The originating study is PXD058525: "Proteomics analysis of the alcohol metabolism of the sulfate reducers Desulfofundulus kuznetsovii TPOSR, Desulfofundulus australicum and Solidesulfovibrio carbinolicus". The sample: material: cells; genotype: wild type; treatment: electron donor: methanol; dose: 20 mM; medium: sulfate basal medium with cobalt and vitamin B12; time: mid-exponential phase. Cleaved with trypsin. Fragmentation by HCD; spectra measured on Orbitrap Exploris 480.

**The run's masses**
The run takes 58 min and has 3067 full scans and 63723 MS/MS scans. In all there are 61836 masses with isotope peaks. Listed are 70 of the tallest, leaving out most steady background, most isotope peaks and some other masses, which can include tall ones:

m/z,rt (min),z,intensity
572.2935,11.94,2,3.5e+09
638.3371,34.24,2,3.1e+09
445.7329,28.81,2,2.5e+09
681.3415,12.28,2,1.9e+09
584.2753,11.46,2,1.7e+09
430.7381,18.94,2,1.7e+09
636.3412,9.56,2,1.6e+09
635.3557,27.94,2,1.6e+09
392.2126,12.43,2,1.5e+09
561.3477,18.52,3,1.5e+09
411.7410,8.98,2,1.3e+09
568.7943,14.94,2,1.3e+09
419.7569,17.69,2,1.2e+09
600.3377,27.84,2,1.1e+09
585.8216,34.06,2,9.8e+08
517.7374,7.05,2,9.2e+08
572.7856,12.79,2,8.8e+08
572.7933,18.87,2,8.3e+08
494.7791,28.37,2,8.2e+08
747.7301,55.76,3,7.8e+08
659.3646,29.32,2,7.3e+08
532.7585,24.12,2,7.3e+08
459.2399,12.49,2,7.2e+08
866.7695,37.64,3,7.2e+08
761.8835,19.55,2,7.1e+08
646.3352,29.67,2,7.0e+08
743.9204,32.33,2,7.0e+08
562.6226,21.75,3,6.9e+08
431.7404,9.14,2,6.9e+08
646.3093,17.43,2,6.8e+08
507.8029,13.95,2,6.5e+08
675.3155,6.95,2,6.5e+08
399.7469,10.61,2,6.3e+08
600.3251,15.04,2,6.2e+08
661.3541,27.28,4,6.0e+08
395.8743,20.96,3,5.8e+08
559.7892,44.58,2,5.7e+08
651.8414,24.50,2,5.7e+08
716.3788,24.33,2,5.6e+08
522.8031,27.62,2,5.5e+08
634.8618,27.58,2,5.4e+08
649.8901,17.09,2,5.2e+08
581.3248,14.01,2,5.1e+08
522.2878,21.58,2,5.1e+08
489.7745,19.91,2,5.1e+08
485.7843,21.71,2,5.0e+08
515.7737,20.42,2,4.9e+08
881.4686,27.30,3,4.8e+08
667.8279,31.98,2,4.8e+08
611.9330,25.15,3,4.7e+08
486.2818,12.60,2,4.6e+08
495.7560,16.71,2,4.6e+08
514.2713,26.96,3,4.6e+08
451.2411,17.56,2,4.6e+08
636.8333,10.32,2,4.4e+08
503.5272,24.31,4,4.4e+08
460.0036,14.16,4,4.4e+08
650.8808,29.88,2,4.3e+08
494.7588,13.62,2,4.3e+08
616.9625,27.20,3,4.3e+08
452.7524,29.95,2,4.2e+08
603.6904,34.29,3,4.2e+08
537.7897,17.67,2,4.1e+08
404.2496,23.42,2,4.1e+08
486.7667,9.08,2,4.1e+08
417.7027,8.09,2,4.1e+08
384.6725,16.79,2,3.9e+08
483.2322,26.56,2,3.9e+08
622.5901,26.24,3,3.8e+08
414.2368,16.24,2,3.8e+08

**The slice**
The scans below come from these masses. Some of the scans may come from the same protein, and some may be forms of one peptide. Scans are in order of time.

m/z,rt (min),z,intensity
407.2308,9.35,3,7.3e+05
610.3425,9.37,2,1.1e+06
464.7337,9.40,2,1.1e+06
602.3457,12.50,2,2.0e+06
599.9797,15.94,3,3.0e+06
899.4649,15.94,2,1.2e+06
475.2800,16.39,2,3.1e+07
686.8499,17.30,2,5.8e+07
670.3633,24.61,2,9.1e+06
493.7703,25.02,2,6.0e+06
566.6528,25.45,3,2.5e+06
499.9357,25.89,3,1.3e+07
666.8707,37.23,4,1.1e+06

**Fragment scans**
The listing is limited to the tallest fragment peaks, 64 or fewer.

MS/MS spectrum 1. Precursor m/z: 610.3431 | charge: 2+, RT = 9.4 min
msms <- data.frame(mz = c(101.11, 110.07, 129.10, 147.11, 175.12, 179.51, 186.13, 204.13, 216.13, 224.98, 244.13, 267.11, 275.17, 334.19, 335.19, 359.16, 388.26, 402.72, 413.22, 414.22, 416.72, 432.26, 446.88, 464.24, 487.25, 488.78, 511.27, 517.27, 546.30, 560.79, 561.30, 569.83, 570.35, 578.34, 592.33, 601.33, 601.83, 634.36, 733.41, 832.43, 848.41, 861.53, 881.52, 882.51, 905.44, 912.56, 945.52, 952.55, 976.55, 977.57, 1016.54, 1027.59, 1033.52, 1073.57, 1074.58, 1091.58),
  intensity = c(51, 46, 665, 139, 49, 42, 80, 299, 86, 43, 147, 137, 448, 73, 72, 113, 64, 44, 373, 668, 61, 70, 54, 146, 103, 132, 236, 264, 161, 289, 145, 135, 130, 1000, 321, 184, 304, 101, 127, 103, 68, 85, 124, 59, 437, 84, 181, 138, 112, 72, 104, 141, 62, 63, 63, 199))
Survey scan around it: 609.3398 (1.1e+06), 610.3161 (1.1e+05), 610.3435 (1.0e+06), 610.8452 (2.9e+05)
Annotation: 147.11 y1 | 204.13 y2 | 275.17 y3 | 388.26 y4 | 634.36 y6 | 861.53 y8 | 976.55 y9 | 488.78 y9(2+) | 1091.58 y10 | 546.30 y10(2+) | 244.13 b2 | 359.16 b3 | 487.25 b4 | 832.43 b7 | 416.72 b7(2+) | 945.52 b8 | 1073.57 b10 | 129.10 y1-18 | 186.13 y2-18 | 1027.59 y10-64 | 881.52 b8-64 | 952.55 b9-64 | 101.11 a1 | 216.13 a2 | 578.34 p-64(2+) | 601.83 p-17(2+) | 1074.58 b10 iso1
Sequence: KDDKVM[Oxidation]VIAGK
Estimated confidence: confident
Source protein: Large ribosomal subunit protein uL24 (rplX, A0A4V0YR37, Solidesulfovibrio carbinolicus)

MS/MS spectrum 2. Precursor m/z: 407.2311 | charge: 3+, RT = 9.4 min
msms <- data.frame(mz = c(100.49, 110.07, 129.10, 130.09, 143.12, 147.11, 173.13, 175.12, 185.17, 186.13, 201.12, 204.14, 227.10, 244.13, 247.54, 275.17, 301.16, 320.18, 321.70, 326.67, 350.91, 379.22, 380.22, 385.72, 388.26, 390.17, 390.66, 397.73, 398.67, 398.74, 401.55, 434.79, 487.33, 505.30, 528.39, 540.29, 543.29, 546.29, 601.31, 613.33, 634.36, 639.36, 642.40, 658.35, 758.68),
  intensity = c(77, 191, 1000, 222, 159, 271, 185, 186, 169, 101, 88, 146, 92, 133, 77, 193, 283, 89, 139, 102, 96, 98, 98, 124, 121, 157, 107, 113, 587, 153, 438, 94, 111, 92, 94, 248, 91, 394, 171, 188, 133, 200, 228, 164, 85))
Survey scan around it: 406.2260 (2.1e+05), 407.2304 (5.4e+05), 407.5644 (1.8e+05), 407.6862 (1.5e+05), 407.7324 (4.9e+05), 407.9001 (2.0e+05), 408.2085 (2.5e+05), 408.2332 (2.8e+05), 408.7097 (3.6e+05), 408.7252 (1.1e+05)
The same neutral mass as scan 1, in a different charge state and at about the same time. Recurring here: scan 1's b2, y1, y2, y3, y4 and y10(2+).
Annotation: 147.11 y1 | 204.14 y2 | 275.17 y3 | 388.26 y4 | 487.33 y5 | 546.29 y10(2+) | 244.13 b2 | 129.10 y1-18 | 130.09 y1-17 | 186.13 y2-18 | 227.10 b2-17 | 401.55 p-17(3+)
Sequence: KDDKVM[Oxidation]VIAGK
Estimated confidence: confident
Source protein: Large ribosomal subunit protein uL24 (rplX, A0A4V0YR37, Solidesulfovibrio carbinolicus)

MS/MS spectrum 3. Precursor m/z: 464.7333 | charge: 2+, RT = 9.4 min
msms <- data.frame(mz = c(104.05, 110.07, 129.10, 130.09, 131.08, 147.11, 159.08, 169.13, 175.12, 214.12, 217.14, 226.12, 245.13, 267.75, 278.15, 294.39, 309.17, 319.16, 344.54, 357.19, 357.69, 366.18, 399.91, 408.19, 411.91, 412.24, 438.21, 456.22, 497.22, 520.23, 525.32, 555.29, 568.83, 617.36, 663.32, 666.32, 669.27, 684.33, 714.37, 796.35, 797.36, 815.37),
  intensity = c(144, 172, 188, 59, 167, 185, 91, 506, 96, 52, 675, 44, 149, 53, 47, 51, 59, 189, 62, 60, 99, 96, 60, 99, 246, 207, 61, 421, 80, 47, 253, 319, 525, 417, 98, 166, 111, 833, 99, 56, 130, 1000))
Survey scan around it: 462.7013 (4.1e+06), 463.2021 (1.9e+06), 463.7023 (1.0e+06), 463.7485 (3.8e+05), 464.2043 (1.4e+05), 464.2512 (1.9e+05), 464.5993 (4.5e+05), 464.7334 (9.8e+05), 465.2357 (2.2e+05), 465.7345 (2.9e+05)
Annotation: 147.11 y1 | 319.16 y3 | 456.22 y4 | 555.29 y5 | 278.15 y5(2+) | 684.33 y6 | 815.37 y7 | 408.19 y7(2+) | 245.13 b2 | 129.10 y1-18 | 130.09 y1-17 | 438.21 y4-18 | 666.32 y6-18 | 797.36 y7-18 | 217.14 a2 | 366.18 internal-EVH | 497.22 internal-MEVH | 104.05 Imm-M | 110.07 Imm-H
Sequence: IMEVHGDK
Estimated confidence: confident
Source protein: Sec translocon accessory complex subunit YajC (yajC, A0A4P6HQA4, Solidesulfovibrio carbinolicus)

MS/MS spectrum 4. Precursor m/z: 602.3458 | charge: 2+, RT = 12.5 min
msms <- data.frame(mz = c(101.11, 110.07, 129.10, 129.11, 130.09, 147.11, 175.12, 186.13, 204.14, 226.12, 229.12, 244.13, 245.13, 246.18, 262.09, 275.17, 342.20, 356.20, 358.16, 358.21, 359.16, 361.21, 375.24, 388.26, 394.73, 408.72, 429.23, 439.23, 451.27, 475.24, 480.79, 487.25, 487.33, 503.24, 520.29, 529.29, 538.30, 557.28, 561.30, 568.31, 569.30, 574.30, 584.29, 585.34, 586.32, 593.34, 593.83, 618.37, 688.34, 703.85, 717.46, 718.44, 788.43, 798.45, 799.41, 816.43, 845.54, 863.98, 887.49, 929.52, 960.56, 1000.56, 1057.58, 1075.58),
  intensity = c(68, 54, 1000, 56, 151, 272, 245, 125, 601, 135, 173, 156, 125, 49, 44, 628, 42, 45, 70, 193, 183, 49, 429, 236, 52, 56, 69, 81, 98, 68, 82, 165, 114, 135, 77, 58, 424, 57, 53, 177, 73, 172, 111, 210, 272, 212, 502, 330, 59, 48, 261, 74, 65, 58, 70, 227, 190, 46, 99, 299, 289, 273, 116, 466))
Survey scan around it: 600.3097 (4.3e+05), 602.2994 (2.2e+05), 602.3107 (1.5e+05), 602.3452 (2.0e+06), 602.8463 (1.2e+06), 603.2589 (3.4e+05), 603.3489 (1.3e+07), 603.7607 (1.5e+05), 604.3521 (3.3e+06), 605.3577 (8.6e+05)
Relative to scan 2, this peptide measures about 15.99 Da lighter. Shared peaks include scan 2's b2, y1, y2, y3, y4 and y5. Shifted by that mass, divided by the ion's charge: that scan's y10(2+) to 538.30.
Annotation: 147.11 y1 | 204.14 y2 | 275.17 y3 | 388.26 y4 | 487.33 y5 | 618.37 y6 | 845.54 y8 | 960.56 y9 | 480.79 y9(2+) | 1075.58 y10 | 538.30 y10(2+) | 244.13 b2 | 359.16 b3 | 487.25 b4 | 586.32 b5 | 816.43 b7 | 408.72 b7(2+) | 929.52 b8 | 1000.56 b9 | 1057.58 b10 | 529.29 b10(2+) | 129.10 y1-18 | 130.09 y1-17 | 186.13 y2-18 | 226.12 b2-18 | 568.31 b5-18 | 569.30 b5-17 | 799.41 b7-17 | 101.11 a1 | 593.34 p-18(2+) | 593.83 p-17(2+)
Sequence: KDDKVMVIAGK
Estimated confidence: confident
Source protein: Large ribosomal subunit protein uL24 (rplX, A0A4V0YR37, Solidesulfovibrio carbinolicus)

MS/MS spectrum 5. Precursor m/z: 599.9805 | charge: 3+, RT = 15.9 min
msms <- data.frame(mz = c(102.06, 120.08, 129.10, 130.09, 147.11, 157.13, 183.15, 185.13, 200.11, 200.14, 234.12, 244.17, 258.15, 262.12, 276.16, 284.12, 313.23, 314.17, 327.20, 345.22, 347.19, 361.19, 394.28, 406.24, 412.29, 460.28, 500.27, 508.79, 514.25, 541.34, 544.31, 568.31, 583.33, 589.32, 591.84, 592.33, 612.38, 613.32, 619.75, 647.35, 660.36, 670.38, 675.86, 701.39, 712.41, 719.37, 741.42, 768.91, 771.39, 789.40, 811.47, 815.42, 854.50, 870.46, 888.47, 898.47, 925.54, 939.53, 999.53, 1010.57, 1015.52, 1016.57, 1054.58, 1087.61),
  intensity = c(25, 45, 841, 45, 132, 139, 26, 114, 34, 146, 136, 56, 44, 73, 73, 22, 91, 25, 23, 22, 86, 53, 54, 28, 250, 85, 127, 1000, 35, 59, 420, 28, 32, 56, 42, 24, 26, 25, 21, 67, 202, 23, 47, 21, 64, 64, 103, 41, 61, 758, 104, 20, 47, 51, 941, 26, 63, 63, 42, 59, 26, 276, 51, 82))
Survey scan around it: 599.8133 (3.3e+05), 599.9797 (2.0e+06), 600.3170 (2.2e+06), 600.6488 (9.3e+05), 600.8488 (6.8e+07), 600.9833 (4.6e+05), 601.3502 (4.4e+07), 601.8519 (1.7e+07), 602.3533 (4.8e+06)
Annotation: 147.11 y1 | 244.17 y2 | 811.47 y8 | 406.24 y8(2+) | 939.53 y10 | 1010.57 y11 | 647.35 y14(2+) | 675.86 y15(2+) | 719.37 y16(2+) | 768.91 y17(2+) | 262.12 b2 | 361.19 b3 | 129.10 y1-18 | 130.09 y1-17 | 234.12 a2 | 102.06 Imm-E | 120.08 Imm-F
Sequence: NFVSGPGEAGAPAAKAEPK
Estimated confidence: fairly confident
Source protein: Sec translocon accessory complex subunit YajC (yajC, A0A4P6HQA4, Solidesulfovibrio carbinolicus)
Probably mixed in: LAKVEAELAEK (2+), giving 185.13 b2 | 276.16 y2 | 313.23 b3 | 347.19 y3 | 412.29 b4 | 460.28 y4 | 541.34 b5 | 589.32 y5 | 612.38 b6 | 660.36 y6 | 741.42 b7 | 789.40 y7 | 854.50 b8 | 888.47 y8 | 925.54 b9 | 1016.57 y9 | 1054.58 b10 | 1087.61 y10

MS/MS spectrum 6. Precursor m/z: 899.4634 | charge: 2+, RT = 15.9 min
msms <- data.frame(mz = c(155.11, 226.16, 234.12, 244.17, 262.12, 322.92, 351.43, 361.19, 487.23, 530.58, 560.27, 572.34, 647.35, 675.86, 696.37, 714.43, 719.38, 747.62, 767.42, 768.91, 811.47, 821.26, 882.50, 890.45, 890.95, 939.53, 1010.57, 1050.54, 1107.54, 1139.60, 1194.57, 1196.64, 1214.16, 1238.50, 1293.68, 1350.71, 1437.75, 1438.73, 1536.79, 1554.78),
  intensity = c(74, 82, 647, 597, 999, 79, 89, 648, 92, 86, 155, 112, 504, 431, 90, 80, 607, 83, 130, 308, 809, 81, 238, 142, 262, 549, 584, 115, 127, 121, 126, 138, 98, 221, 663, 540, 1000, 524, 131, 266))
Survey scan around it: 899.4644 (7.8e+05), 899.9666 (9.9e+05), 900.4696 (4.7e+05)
Same neutral mass as scan 5, in a different charge state and at about the same time. Recurring here: that scan's y2, y8, y10, y11, y14(2+), y15(2+), y16(2+) and y17(2+).
Annotation: 244.17 y2 | 572.34 y5 | 811.47 y8 | 882.50 y9 | 939.53 y10 | 1010.57 y11 | 1139.60 y12 | 1196.64 y13 | 1293.68 y14 | 647.35 y14(2+) | 1350.71 y15 | 675.86 y15(2+) | 1437.75 y16 | 719.38 y16(2+) | 1536.79 y17 | 768.91 y17(2+) | 262.12 b2 | 361.19 b3 | 1554.78 b17 | 226.16 y2-18 | 487.23 b5-18 | 234.12 a2 | 890.45 p-18(2+) | 890.95 p-17(2+)
Sequence: NFVSGPGEAGAPAAKAEPK
Estimated confidence: confident
Source protein: Sec translocon accessory complex subunit YajC (yajC, A0A4P6HQA4, Solidesulfovibrio carbinolicus)

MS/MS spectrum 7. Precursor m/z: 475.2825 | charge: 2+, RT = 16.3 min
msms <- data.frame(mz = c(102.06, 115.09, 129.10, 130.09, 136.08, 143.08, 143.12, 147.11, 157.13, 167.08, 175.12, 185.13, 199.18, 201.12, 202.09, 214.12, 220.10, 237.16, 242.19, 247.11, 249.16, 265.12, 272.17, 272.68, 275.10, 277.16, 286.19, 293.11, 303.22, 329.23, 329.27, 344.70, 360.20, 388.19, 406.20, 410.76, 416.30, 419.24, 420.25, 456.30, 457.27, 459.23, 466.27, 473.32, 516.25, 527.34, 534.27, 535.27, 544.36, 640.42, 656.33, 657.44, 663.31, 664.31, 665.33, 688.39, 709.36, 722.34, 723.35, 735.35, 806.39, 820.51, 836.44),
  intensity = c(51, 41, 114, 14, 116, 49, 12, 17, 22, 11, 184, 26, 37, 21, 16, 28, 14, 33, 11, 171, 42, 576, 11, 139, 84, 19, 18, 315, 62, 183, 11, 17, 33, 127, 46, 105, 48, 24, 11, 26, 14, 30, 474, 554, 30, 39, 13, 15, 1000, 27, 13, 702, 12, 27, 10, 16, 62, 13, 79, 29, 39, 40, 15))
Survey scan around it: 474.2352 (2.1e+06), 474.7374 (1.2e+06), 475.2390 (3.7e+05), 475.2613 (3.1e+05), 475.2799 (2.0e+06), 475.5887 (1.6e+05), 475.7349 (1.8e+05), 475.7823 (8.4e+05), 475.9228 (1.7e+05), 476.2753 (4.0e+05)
Annotation: 175.12 y1 | 303.22 y2 | 416.30 y3 | 473.32 y4 | 237.16 y4(2+) | 544.36 y5 | 272.68 y5(2+) | 657.44 y6 | 329.23 y6(2+) | 820.51 y7 | 410.76 y7(2+) | 293.11 b2 | 406.20 b3 | 286.19 y2-17 | 456.30 y4-17 | 527.34 y5-17 | 640.42 y6-17 | 275.10 b2-18 | 388.19 b3-18 | 459.23 b4-18 | 516.25 b5-18 | 102.06 a1 | 265.12 a2 | 466.27 p-18(2+) | 157.13 internal-LA-28 | 185.13 internal-LA | 242.19 internal-LK | 249.16 internal-YL-28 | 277.16 internal-YL | 136.08 Imm-Y
Sequence: EYLAGLKR
Estimated confidence: confident
Source protein: Sec translocon accessory complex subunit YajC (yajC, A0A4P6HQA4, Solidesulfovibrio carbinolicus)

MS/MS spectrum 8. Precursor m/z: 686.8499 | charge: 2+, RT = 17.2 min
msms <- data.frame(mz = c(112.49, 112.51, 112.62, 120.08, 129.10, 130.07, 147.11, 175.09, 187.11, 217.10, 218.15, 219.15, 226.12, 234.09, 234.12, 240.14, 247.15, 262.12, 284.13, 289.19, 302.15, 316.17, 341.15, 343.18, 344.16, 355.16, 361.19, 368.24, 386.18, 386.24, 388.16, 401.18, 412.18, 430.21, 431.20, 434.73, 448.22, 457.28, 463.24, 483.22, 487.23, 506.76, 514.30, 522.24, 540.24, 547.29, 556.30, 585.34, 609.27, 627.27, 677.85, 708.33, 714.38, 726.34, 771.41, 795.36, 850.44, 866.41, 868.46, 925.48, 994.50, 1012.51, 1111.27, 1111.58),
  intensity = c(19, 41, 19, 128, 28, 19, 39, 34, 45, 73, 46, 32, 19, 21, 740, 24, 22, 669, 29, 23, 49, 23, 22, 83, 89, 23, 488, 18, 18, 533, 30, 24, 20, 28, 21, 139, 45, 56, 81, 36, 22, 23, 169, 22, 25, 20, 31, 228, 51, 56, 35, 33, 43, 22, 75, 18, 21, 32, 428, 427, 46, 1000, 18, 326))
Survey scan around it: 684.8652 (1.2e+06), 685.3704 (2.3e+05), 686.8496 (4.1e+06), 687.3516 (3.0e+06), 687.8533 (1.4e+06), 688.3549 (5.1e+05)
Against scan 6, this peptide measures about 425.23 Da lighter. Shared peaks include that scan's b2 and b3. Moved by the same mass: that scan's y5 to 147.11 (y1 here), y8 to 386.24 (y4 here), y9 to 457.28 (y5 here), y10 to 514.30 (y6 here), y11 to 585.34 (y7 here).
Annotation: 147.11 y1 | 218.15 y2 | 289.19 y3 | 386.24 y4 | 457.28 y5 | 514.30 y6 | 585.34 y7 | 714.38 y8 | 771.41 y9 | 868.46 y10 | 434.73 y10(2+) | 925.48 y11 | 463.24 y11(2+) | 1012.51 y12 | 506.76 y12(2+) | 1111.58 y13 | 556.30 y13(2+) | 262.12 b2 | 361.19 b3 | 448.22 b4 | 129.10 y1-18 | 994.50 y12-18 | 547.29 y13-18(2+) | 343.18 b3-18 | 344.16 b3-17 | 430.21 b4-18 | 431.20 b4-17 | 487.23 b5-18 | 234.12 a2 | 677.85 p-18(2+) | 187.11 internal-VS | 219.15 internal-FV-28 | 226.12 internal-GAP | 240.14 internal-APA | 247.15 internal-FV | 284.13 internal-PGE | 341.15 internal-GPGE | 355.16 internal-PGEA | 412.18 internal-PGEAG | 483.22 internal-PGEAGA | 120.08 Imm-F
Sequence: NFVSGPGEAGAPAAK
Estimated confidence: confident
Source protein: Sec translocon accessory complex subunit YajC (yajC, A0A4P6HQA4, Solidesulfovibrio carbinolicus)

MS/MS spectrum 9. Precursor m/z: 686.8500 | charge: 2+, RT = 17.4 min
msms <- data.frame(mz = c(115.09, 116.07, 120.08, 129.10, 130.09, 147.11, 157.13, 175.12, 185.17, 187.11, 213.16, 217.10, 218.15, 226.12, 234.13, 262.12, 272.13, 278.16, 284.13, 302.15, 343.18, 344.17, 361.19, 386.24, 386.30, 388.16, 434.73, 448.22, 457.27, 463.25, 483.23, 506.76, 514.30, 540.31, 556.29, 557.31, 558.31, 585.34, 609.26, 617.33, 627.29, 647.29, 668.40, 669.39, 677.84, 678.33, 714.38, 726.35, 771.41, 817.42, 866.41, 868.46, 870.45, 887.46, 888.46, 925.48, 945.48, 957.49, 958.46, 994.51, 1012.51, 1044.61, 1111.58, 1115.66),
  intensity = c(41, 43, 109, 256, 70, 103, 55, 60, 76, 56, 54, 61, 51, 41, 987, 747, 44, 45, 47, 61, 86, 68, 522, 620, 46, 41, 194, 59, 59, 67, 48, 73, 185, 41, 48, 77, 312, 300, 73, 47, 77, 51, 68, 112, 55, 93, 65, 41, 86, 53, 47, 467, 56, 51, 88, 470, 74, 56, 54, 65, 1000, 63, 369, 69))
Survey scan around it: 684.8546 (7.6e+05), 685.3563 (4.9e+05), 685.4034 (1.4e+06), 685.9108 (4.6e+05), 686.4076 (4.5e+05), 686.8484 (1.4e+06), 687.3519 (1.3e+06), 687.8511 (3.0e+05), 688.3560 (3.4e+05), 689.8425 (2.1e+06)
The same precursor as scan 8 and at about the same time. The peaks in common include that scan's y10, y10(2+), y11, y11(2+), y12, y12(2+), y13 and y13(2+).
Annotation: 147.11 y1 | 218.15 y2 | 386.24 y4 | 457.27 y5 | 514.30 y6 | 585.34 y7 | 714.38 y8 | 771.41 y9 | 868.46 y10 | 434.73 y10(2+) | 925.48 y11 | 463.25 y11(2+) | 1012.51 y12 | 506.76 y12(2+) | 1111.58 y13 | 556.29 y13(2+) | 262.12 b2 | 361.19 b3 | 448.22 b4 | 129.10 y1-18 | 130.09 y1-17 | 994.51 y12-18 | 343.18 b3-18 | 344.17 b3-17 | 234.13 a2 | 677.84 p-18(2+) | 678.33 p-17(2+) | 187.11 internal-VS | 226.12 internal-GAP | 284.13 internal-PGE | 120.08 Imm-F
Sequence: NFVSGPGEAGAPAAK
Estimated confidence: confident
Source protein: Sec translocon accessory complex subunit YajC (yajC, A0A4P6HQA4, Solidesulfovibrio carbinolicus)

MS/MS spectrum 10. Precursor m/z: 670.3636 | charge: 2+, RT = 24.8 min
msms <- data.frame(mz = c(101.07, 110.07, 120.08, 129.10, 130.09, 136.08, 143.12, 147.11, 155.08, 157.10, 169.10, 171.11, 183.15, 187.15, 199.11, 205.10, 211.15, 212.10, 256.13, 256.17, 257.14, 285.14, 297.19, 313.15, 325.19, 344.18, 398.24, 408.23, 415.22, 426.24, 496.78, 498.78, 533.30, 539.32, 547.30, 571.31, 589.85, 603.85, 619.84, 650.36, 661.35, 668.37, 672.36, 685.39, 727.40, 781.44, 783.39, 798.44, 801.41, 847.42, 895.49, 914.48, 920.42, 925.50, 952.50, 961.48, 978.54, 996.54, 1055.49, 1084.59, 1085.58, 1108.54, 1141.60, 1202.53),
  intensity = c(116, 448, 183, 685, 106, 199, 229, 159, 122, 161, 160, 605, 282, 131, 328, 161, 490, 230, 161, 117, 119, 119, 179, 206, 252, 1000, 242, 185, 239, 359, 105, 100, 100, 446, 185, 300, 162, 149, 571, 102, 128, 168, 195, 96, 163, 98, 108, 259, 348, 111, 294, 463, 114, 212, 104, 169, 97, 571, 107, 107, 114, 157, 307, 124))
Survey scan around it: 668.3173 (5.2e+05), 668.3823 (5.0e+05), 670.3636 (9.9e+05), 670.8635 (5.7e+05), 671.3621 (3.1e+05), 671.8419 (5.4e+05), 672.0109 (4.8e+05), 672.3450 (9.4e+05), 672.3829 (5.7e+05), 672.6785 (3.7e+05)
Annotation: 344.18 y3 | 415.22 y4 | 672.36 y6 | 801.41 y7 | 914.48 y8 | 1084.59 y10 | 1141.60 y11 | 571.31 y11(2+) | 619.84 y12(2+) | 199.11 b2 | 256.13 b3 | 313.15 b4 | 426.24 b5 | 539.32 b6 | 668.37 b7 | 925.50 b9 | 996.54 b10 | 498.78 b10(2+) | 547.30 b11(2+) | 603.85 b12(2+) | 783.39 y7-18 | 408.23 b5-18 | 650.36 b7-18 | 978.54 b10-18 | 171.11 a2 | 398.24 a5 | 661.35 p-18(2+) | 155.08 internal-PG | 169.10 internal-AP | 183.15 internal-PL-28 | 211.15 internal-PL | 212.10 internal-PGG | 325.19 internal-PGGI
Sequence: TPGGIIEKEAPLD
Estimated confidence: confident
Source protein: Large ribosomal subunit protein uL24 (rplX, A0A4V0YR37, Solidesulfovibrio carbinolicus)

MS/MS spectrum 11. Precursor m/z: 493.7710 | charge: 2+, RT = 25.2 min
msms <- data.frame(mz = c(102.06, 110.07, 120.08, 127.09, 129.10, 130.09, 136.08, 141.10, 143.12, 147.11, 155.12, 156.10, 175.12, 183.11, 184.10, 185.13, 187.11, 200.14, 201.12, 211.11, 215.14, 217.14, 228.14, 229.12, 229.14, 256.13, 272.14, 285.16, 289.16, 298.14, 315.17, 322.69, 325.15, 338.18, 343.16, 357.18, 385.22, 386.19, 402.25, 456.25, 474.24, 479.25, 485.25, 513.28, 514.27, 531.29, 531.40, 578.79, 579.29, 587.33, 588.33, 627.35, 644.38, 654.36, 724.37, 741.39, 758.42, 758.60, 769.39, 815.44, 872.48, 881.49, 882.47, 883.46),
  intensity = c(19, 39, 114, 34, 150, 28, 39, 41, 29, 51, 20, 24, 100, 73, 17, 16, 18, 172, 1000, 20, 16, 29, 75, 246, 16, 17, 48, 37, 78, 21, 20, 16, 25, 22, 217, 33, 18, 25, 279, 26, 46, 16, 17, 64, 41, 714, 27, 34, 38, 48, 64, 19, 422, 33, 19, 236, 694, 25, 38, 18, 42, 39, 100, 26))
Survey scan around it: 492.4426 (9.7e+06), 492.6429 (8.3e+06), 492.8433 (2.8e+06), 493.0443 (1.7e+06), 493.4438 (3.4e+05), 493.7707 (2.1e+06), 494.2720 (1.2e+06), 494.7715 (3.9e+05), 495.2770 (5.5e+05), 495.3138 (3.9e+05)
Annotation: 175.12 y1 | 289.16 y2 | 402.25 y3 | 531.29 y4 | 644.38 y5 | 322.69 y5(2+) | 758.42 y6 | 229.12 b2 | 343.16 b3 | 456.25 b4 | 272.14 y2-17 | 385.22 y3-17 | 513.28 y4-18 | 514.27 y4-17 | 627.35 y5-17 | 741.39 y6-17 | 211.11 b2-18 | 325.15 b3-18 | 201.12 a2 | 315.17 a3 | 485.25 p-17(2+) | 200.14 internal-LN-28 | 228.14 internal-LN | 357.18 internal-NIE | 102.06 Imm-E
Sequence: DLNIEINR
Estimated confidence: confident
Source protein: Sec translocon accessory complex subunit YajC (yajC, A0A4P6HQA4, Solidesulfovibrio carbinolicus)

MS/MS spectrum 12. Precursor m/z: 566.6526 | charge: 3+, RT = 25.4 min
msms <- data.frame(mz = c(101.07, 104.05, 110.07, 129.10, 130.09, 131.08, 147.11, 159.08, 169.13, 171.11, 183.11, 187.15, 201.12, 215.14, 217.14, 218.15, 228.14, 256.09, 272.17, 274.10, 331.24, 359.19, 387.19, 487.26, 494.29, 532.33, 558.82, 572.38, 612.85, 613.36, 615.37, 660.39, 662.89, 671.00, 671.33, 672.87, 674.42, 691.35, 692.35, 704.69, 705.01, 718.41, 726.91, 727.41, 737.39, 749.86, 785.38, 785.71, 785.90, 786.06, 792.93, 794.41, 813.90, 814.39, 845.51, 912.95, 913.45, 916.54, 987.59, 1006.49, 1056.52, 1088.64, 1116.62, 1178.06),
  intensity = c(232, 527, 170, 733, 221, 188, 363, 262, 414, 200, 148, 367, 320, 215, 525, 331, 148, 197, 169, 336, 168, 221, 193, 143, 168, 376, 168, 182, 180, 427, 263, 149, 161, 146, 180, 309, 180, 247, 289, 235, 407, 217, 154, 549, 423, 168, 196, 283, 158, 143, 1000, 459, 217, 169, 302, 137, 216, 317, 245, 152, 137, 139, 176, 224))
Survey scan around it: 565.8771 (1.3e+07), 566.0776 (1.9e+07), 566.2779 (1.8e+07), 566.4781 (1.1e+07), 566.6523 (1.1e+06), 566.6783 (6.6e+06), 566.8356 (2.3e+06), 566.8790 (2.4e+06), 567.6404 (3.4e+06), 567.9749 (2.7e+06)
Annotation: 147.11 y1 | 218.15 y2 | 331.24 y3 | 674.42 y6 | 612.85 y11(2+) | 726.91 y13(2+) | 129.10 y1-18 | 130.09 y1-17 | 201.12 y2-17 | 718.41 y13-17(2+) | 217.14 a2 | 104.05 Imm-M | 110.07 Imm-H | 613.36 y11(2+) iso1 | 727.41 y13(2+) iso1
Sequence: IMEVHGDKITIEIAK selected as M+1
Estimated confidence: fairly confident
Source protein: Sec translocon accessory complex subunit YajC (yajC, A0A4P6HQA4, Solidesulfovibrio carbinolicus)

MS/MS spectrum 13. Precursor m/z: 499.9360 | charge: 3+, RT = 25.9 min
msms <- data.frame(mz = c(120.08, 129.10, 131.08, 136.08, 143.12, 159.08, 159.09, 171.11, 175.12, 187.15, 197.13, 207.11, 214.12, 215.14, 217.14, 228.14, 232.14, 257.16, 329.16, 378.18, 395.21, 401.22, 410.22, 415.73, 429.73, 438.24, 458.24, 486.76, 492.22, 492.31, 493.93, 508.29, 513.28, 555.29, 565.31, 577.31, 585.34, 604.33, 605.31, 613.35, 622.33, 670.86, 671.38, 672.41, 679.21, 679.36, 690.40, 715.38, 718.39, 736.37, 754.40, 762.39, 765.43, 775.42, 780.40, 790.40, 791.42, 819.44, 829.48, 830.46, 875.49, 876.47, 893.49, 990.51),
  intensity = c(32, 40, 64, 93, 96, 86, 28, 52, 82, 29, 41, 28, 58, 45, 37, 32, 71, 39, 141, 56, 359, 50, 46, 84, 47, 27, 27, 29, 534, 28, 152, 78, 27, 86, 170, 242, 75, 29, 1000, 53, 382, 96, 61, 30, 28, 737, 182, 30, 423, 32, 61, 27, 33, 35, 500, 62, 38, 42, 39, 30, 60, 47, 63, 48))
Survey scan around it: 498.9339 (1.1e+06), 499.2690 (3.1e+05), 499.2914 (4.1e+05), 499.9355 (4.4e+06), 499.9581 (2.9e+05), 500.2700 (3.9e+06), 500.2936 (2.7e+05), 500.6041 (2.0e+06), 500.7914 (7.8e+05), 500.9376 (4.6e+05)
Annotation: 175.12 y1 | 232.14 y2 | 395.21 y3 | 508.29 y4 | 565.31 y5 | 622.33 y6 | 679.36 y7 | 780.40 y8 | 893.49 y9 | 329.16 b3 | 492.22 b4 | 605.31 b5 | 718.39 b6 | 819.44 b7 | 410.22 b7(2+) | 990.51 b10 | 378.18 y3-17 | 762.39 y8-18 | 438.24 y9-18(2+) | 401.22 b7-18(2+) | 429.73 b8-18(2+) | 458.24 b9-18(2+) | 486.76 b10-18(2+) | 577.31 a5 | 690.40 a6 | 493.93 p-18(3+) | 131.08 internal-TG-28 | 143.12 internal-GI-28 | 159.08 internal-TG | 171.11 internal-GI | 187.15 internal-LT-28 | 197.13 internal-LT-18 | 215.14 internal-LT | 228.14 internal-GGI | 136.08 Imm-Y
Sequence: RGDYILTGGGIYGR
Estimated confidence: confident
Source protein: Sec translocon accessory complex subunit YajC (yajC, A0A4P6HQA4, Solidesulfovibrio carbinolicus)

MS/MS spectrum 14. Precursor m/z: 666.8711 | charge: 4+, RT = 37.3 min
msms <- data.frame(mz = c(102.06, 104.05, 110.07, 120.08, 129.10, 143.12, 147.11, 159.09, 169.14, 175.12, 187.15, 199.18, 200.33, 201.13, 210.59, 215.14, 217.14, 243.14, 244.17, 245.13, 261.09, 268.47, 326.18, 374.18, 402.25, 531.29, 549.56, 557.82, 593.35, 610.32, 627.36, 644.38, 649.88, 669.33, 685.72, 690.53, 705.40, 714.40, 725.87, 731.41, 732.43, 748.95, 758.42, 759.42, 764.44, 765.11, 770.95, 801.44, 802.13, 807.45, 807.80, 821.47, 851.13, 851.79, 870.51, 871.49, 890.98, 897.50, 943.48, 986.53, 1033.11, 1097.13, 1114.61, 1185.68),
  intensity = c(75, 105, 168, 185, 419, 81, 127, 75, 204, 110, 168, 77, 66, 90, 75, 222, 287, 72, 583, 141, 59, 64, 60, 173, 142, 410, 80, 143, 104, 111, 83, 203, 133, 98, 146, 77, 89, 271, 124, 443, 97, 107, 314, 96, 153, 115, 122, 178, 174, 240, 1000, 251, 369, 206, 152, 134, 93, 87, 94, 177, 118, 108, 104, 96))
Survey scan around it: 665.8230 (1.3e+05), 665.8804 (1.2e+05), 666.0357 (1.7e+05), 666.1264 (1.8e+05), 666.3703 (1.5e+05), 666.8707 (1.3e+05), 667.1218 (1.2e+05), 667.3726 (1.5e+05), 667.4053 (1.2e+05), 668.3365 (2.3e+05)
Relative to scan 11, this peptide measures about 1677.93 Da heavier. Shared peaks include scan 11's y1, y3, y4, y5 and y6.
Annotation: 175.12 y1 | 402.25 y3 | 531.29 y4 | 644.38 y5 | 758.42 y6 | 986.53 y8 | 557.82 y9(2+) | 649.88 y11(2+) | 714.40 y12(2+) | 770.95 y13(2+) | 821.47 y14(2+) | 685.72 y18(3+) | 731.41 y19(3+) | 764.44 y20(3+) | 807.45 y21(3+) | 851.13 y22(3+) | 245.13 b2 | 374.18 b3 | 705.40 y12-18(2+) | 217.14 a2 | 187.15 internal-IT-28 | 215.14 internal-IT | 243.14 internal-IE | 261.09 internal-ME | 102.06 Imm-E | 104.05 Imm-M | 110.07 Imm-H
Sequence: IMEVHGDKITIEIAKDLNIEINR
Estimated confidence: confident
Source protein: Sec translocon accessory complex subunit YajC (yajC, A0A4P6HQA4, Solidesulfovibrio carbinolicus)

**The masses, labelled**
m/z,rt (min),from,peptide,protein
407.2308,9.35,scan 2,KDDKVM[Oxidation]VIAGK,rplX
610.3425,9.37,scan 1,KDDKVM[Oxidation]VIAGK,rplX
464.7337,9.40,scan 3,IMEVHGDK,yajC
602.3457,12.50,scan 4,KDDKVMVIAGK,rplX
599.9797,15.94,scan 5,NFVSGPGEAGAPAAKAEPK,yajC
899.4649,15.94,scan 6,NFVSGPGEAGAPAAKAEPK,yajC
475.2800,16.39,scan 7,EYLAGLKR,yajC
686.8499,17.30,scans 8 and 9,NFVSGPGEAGAPAAK,yajC
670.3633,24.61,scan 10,TPGGIIEKEAPLD,rplX
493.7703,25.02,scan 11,DLNIEINR,yajC
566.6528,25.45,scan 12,IMEVHGDKITIEIAK selected as M+1,yajC
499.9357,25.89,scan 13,RGDYILTGGGIYGR,yajC
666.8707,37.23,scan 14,IMEVHGDKITIEIAKDLNIEINR,yajC

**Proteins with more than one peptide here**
- Scans 1, 2, 4 and 10: 2 peptides of Large ribosomal subunit protein uL24 (rplX, A0A4V0YR37, Solidesulfovibrio carbinolicus). These scans cover residues 8-18 and 56-68 of its 107 residues.
- Scans 3, 5, 6, 7, 8, 9, 11, 12, 13 and 14: 8 peptides of Sec translocon accessory complex subunit YajC (yajC, A0A4P6HQA4, Solidesulfovibrio carbinolicus). These scans cover residues 54-116 of its 123 residues.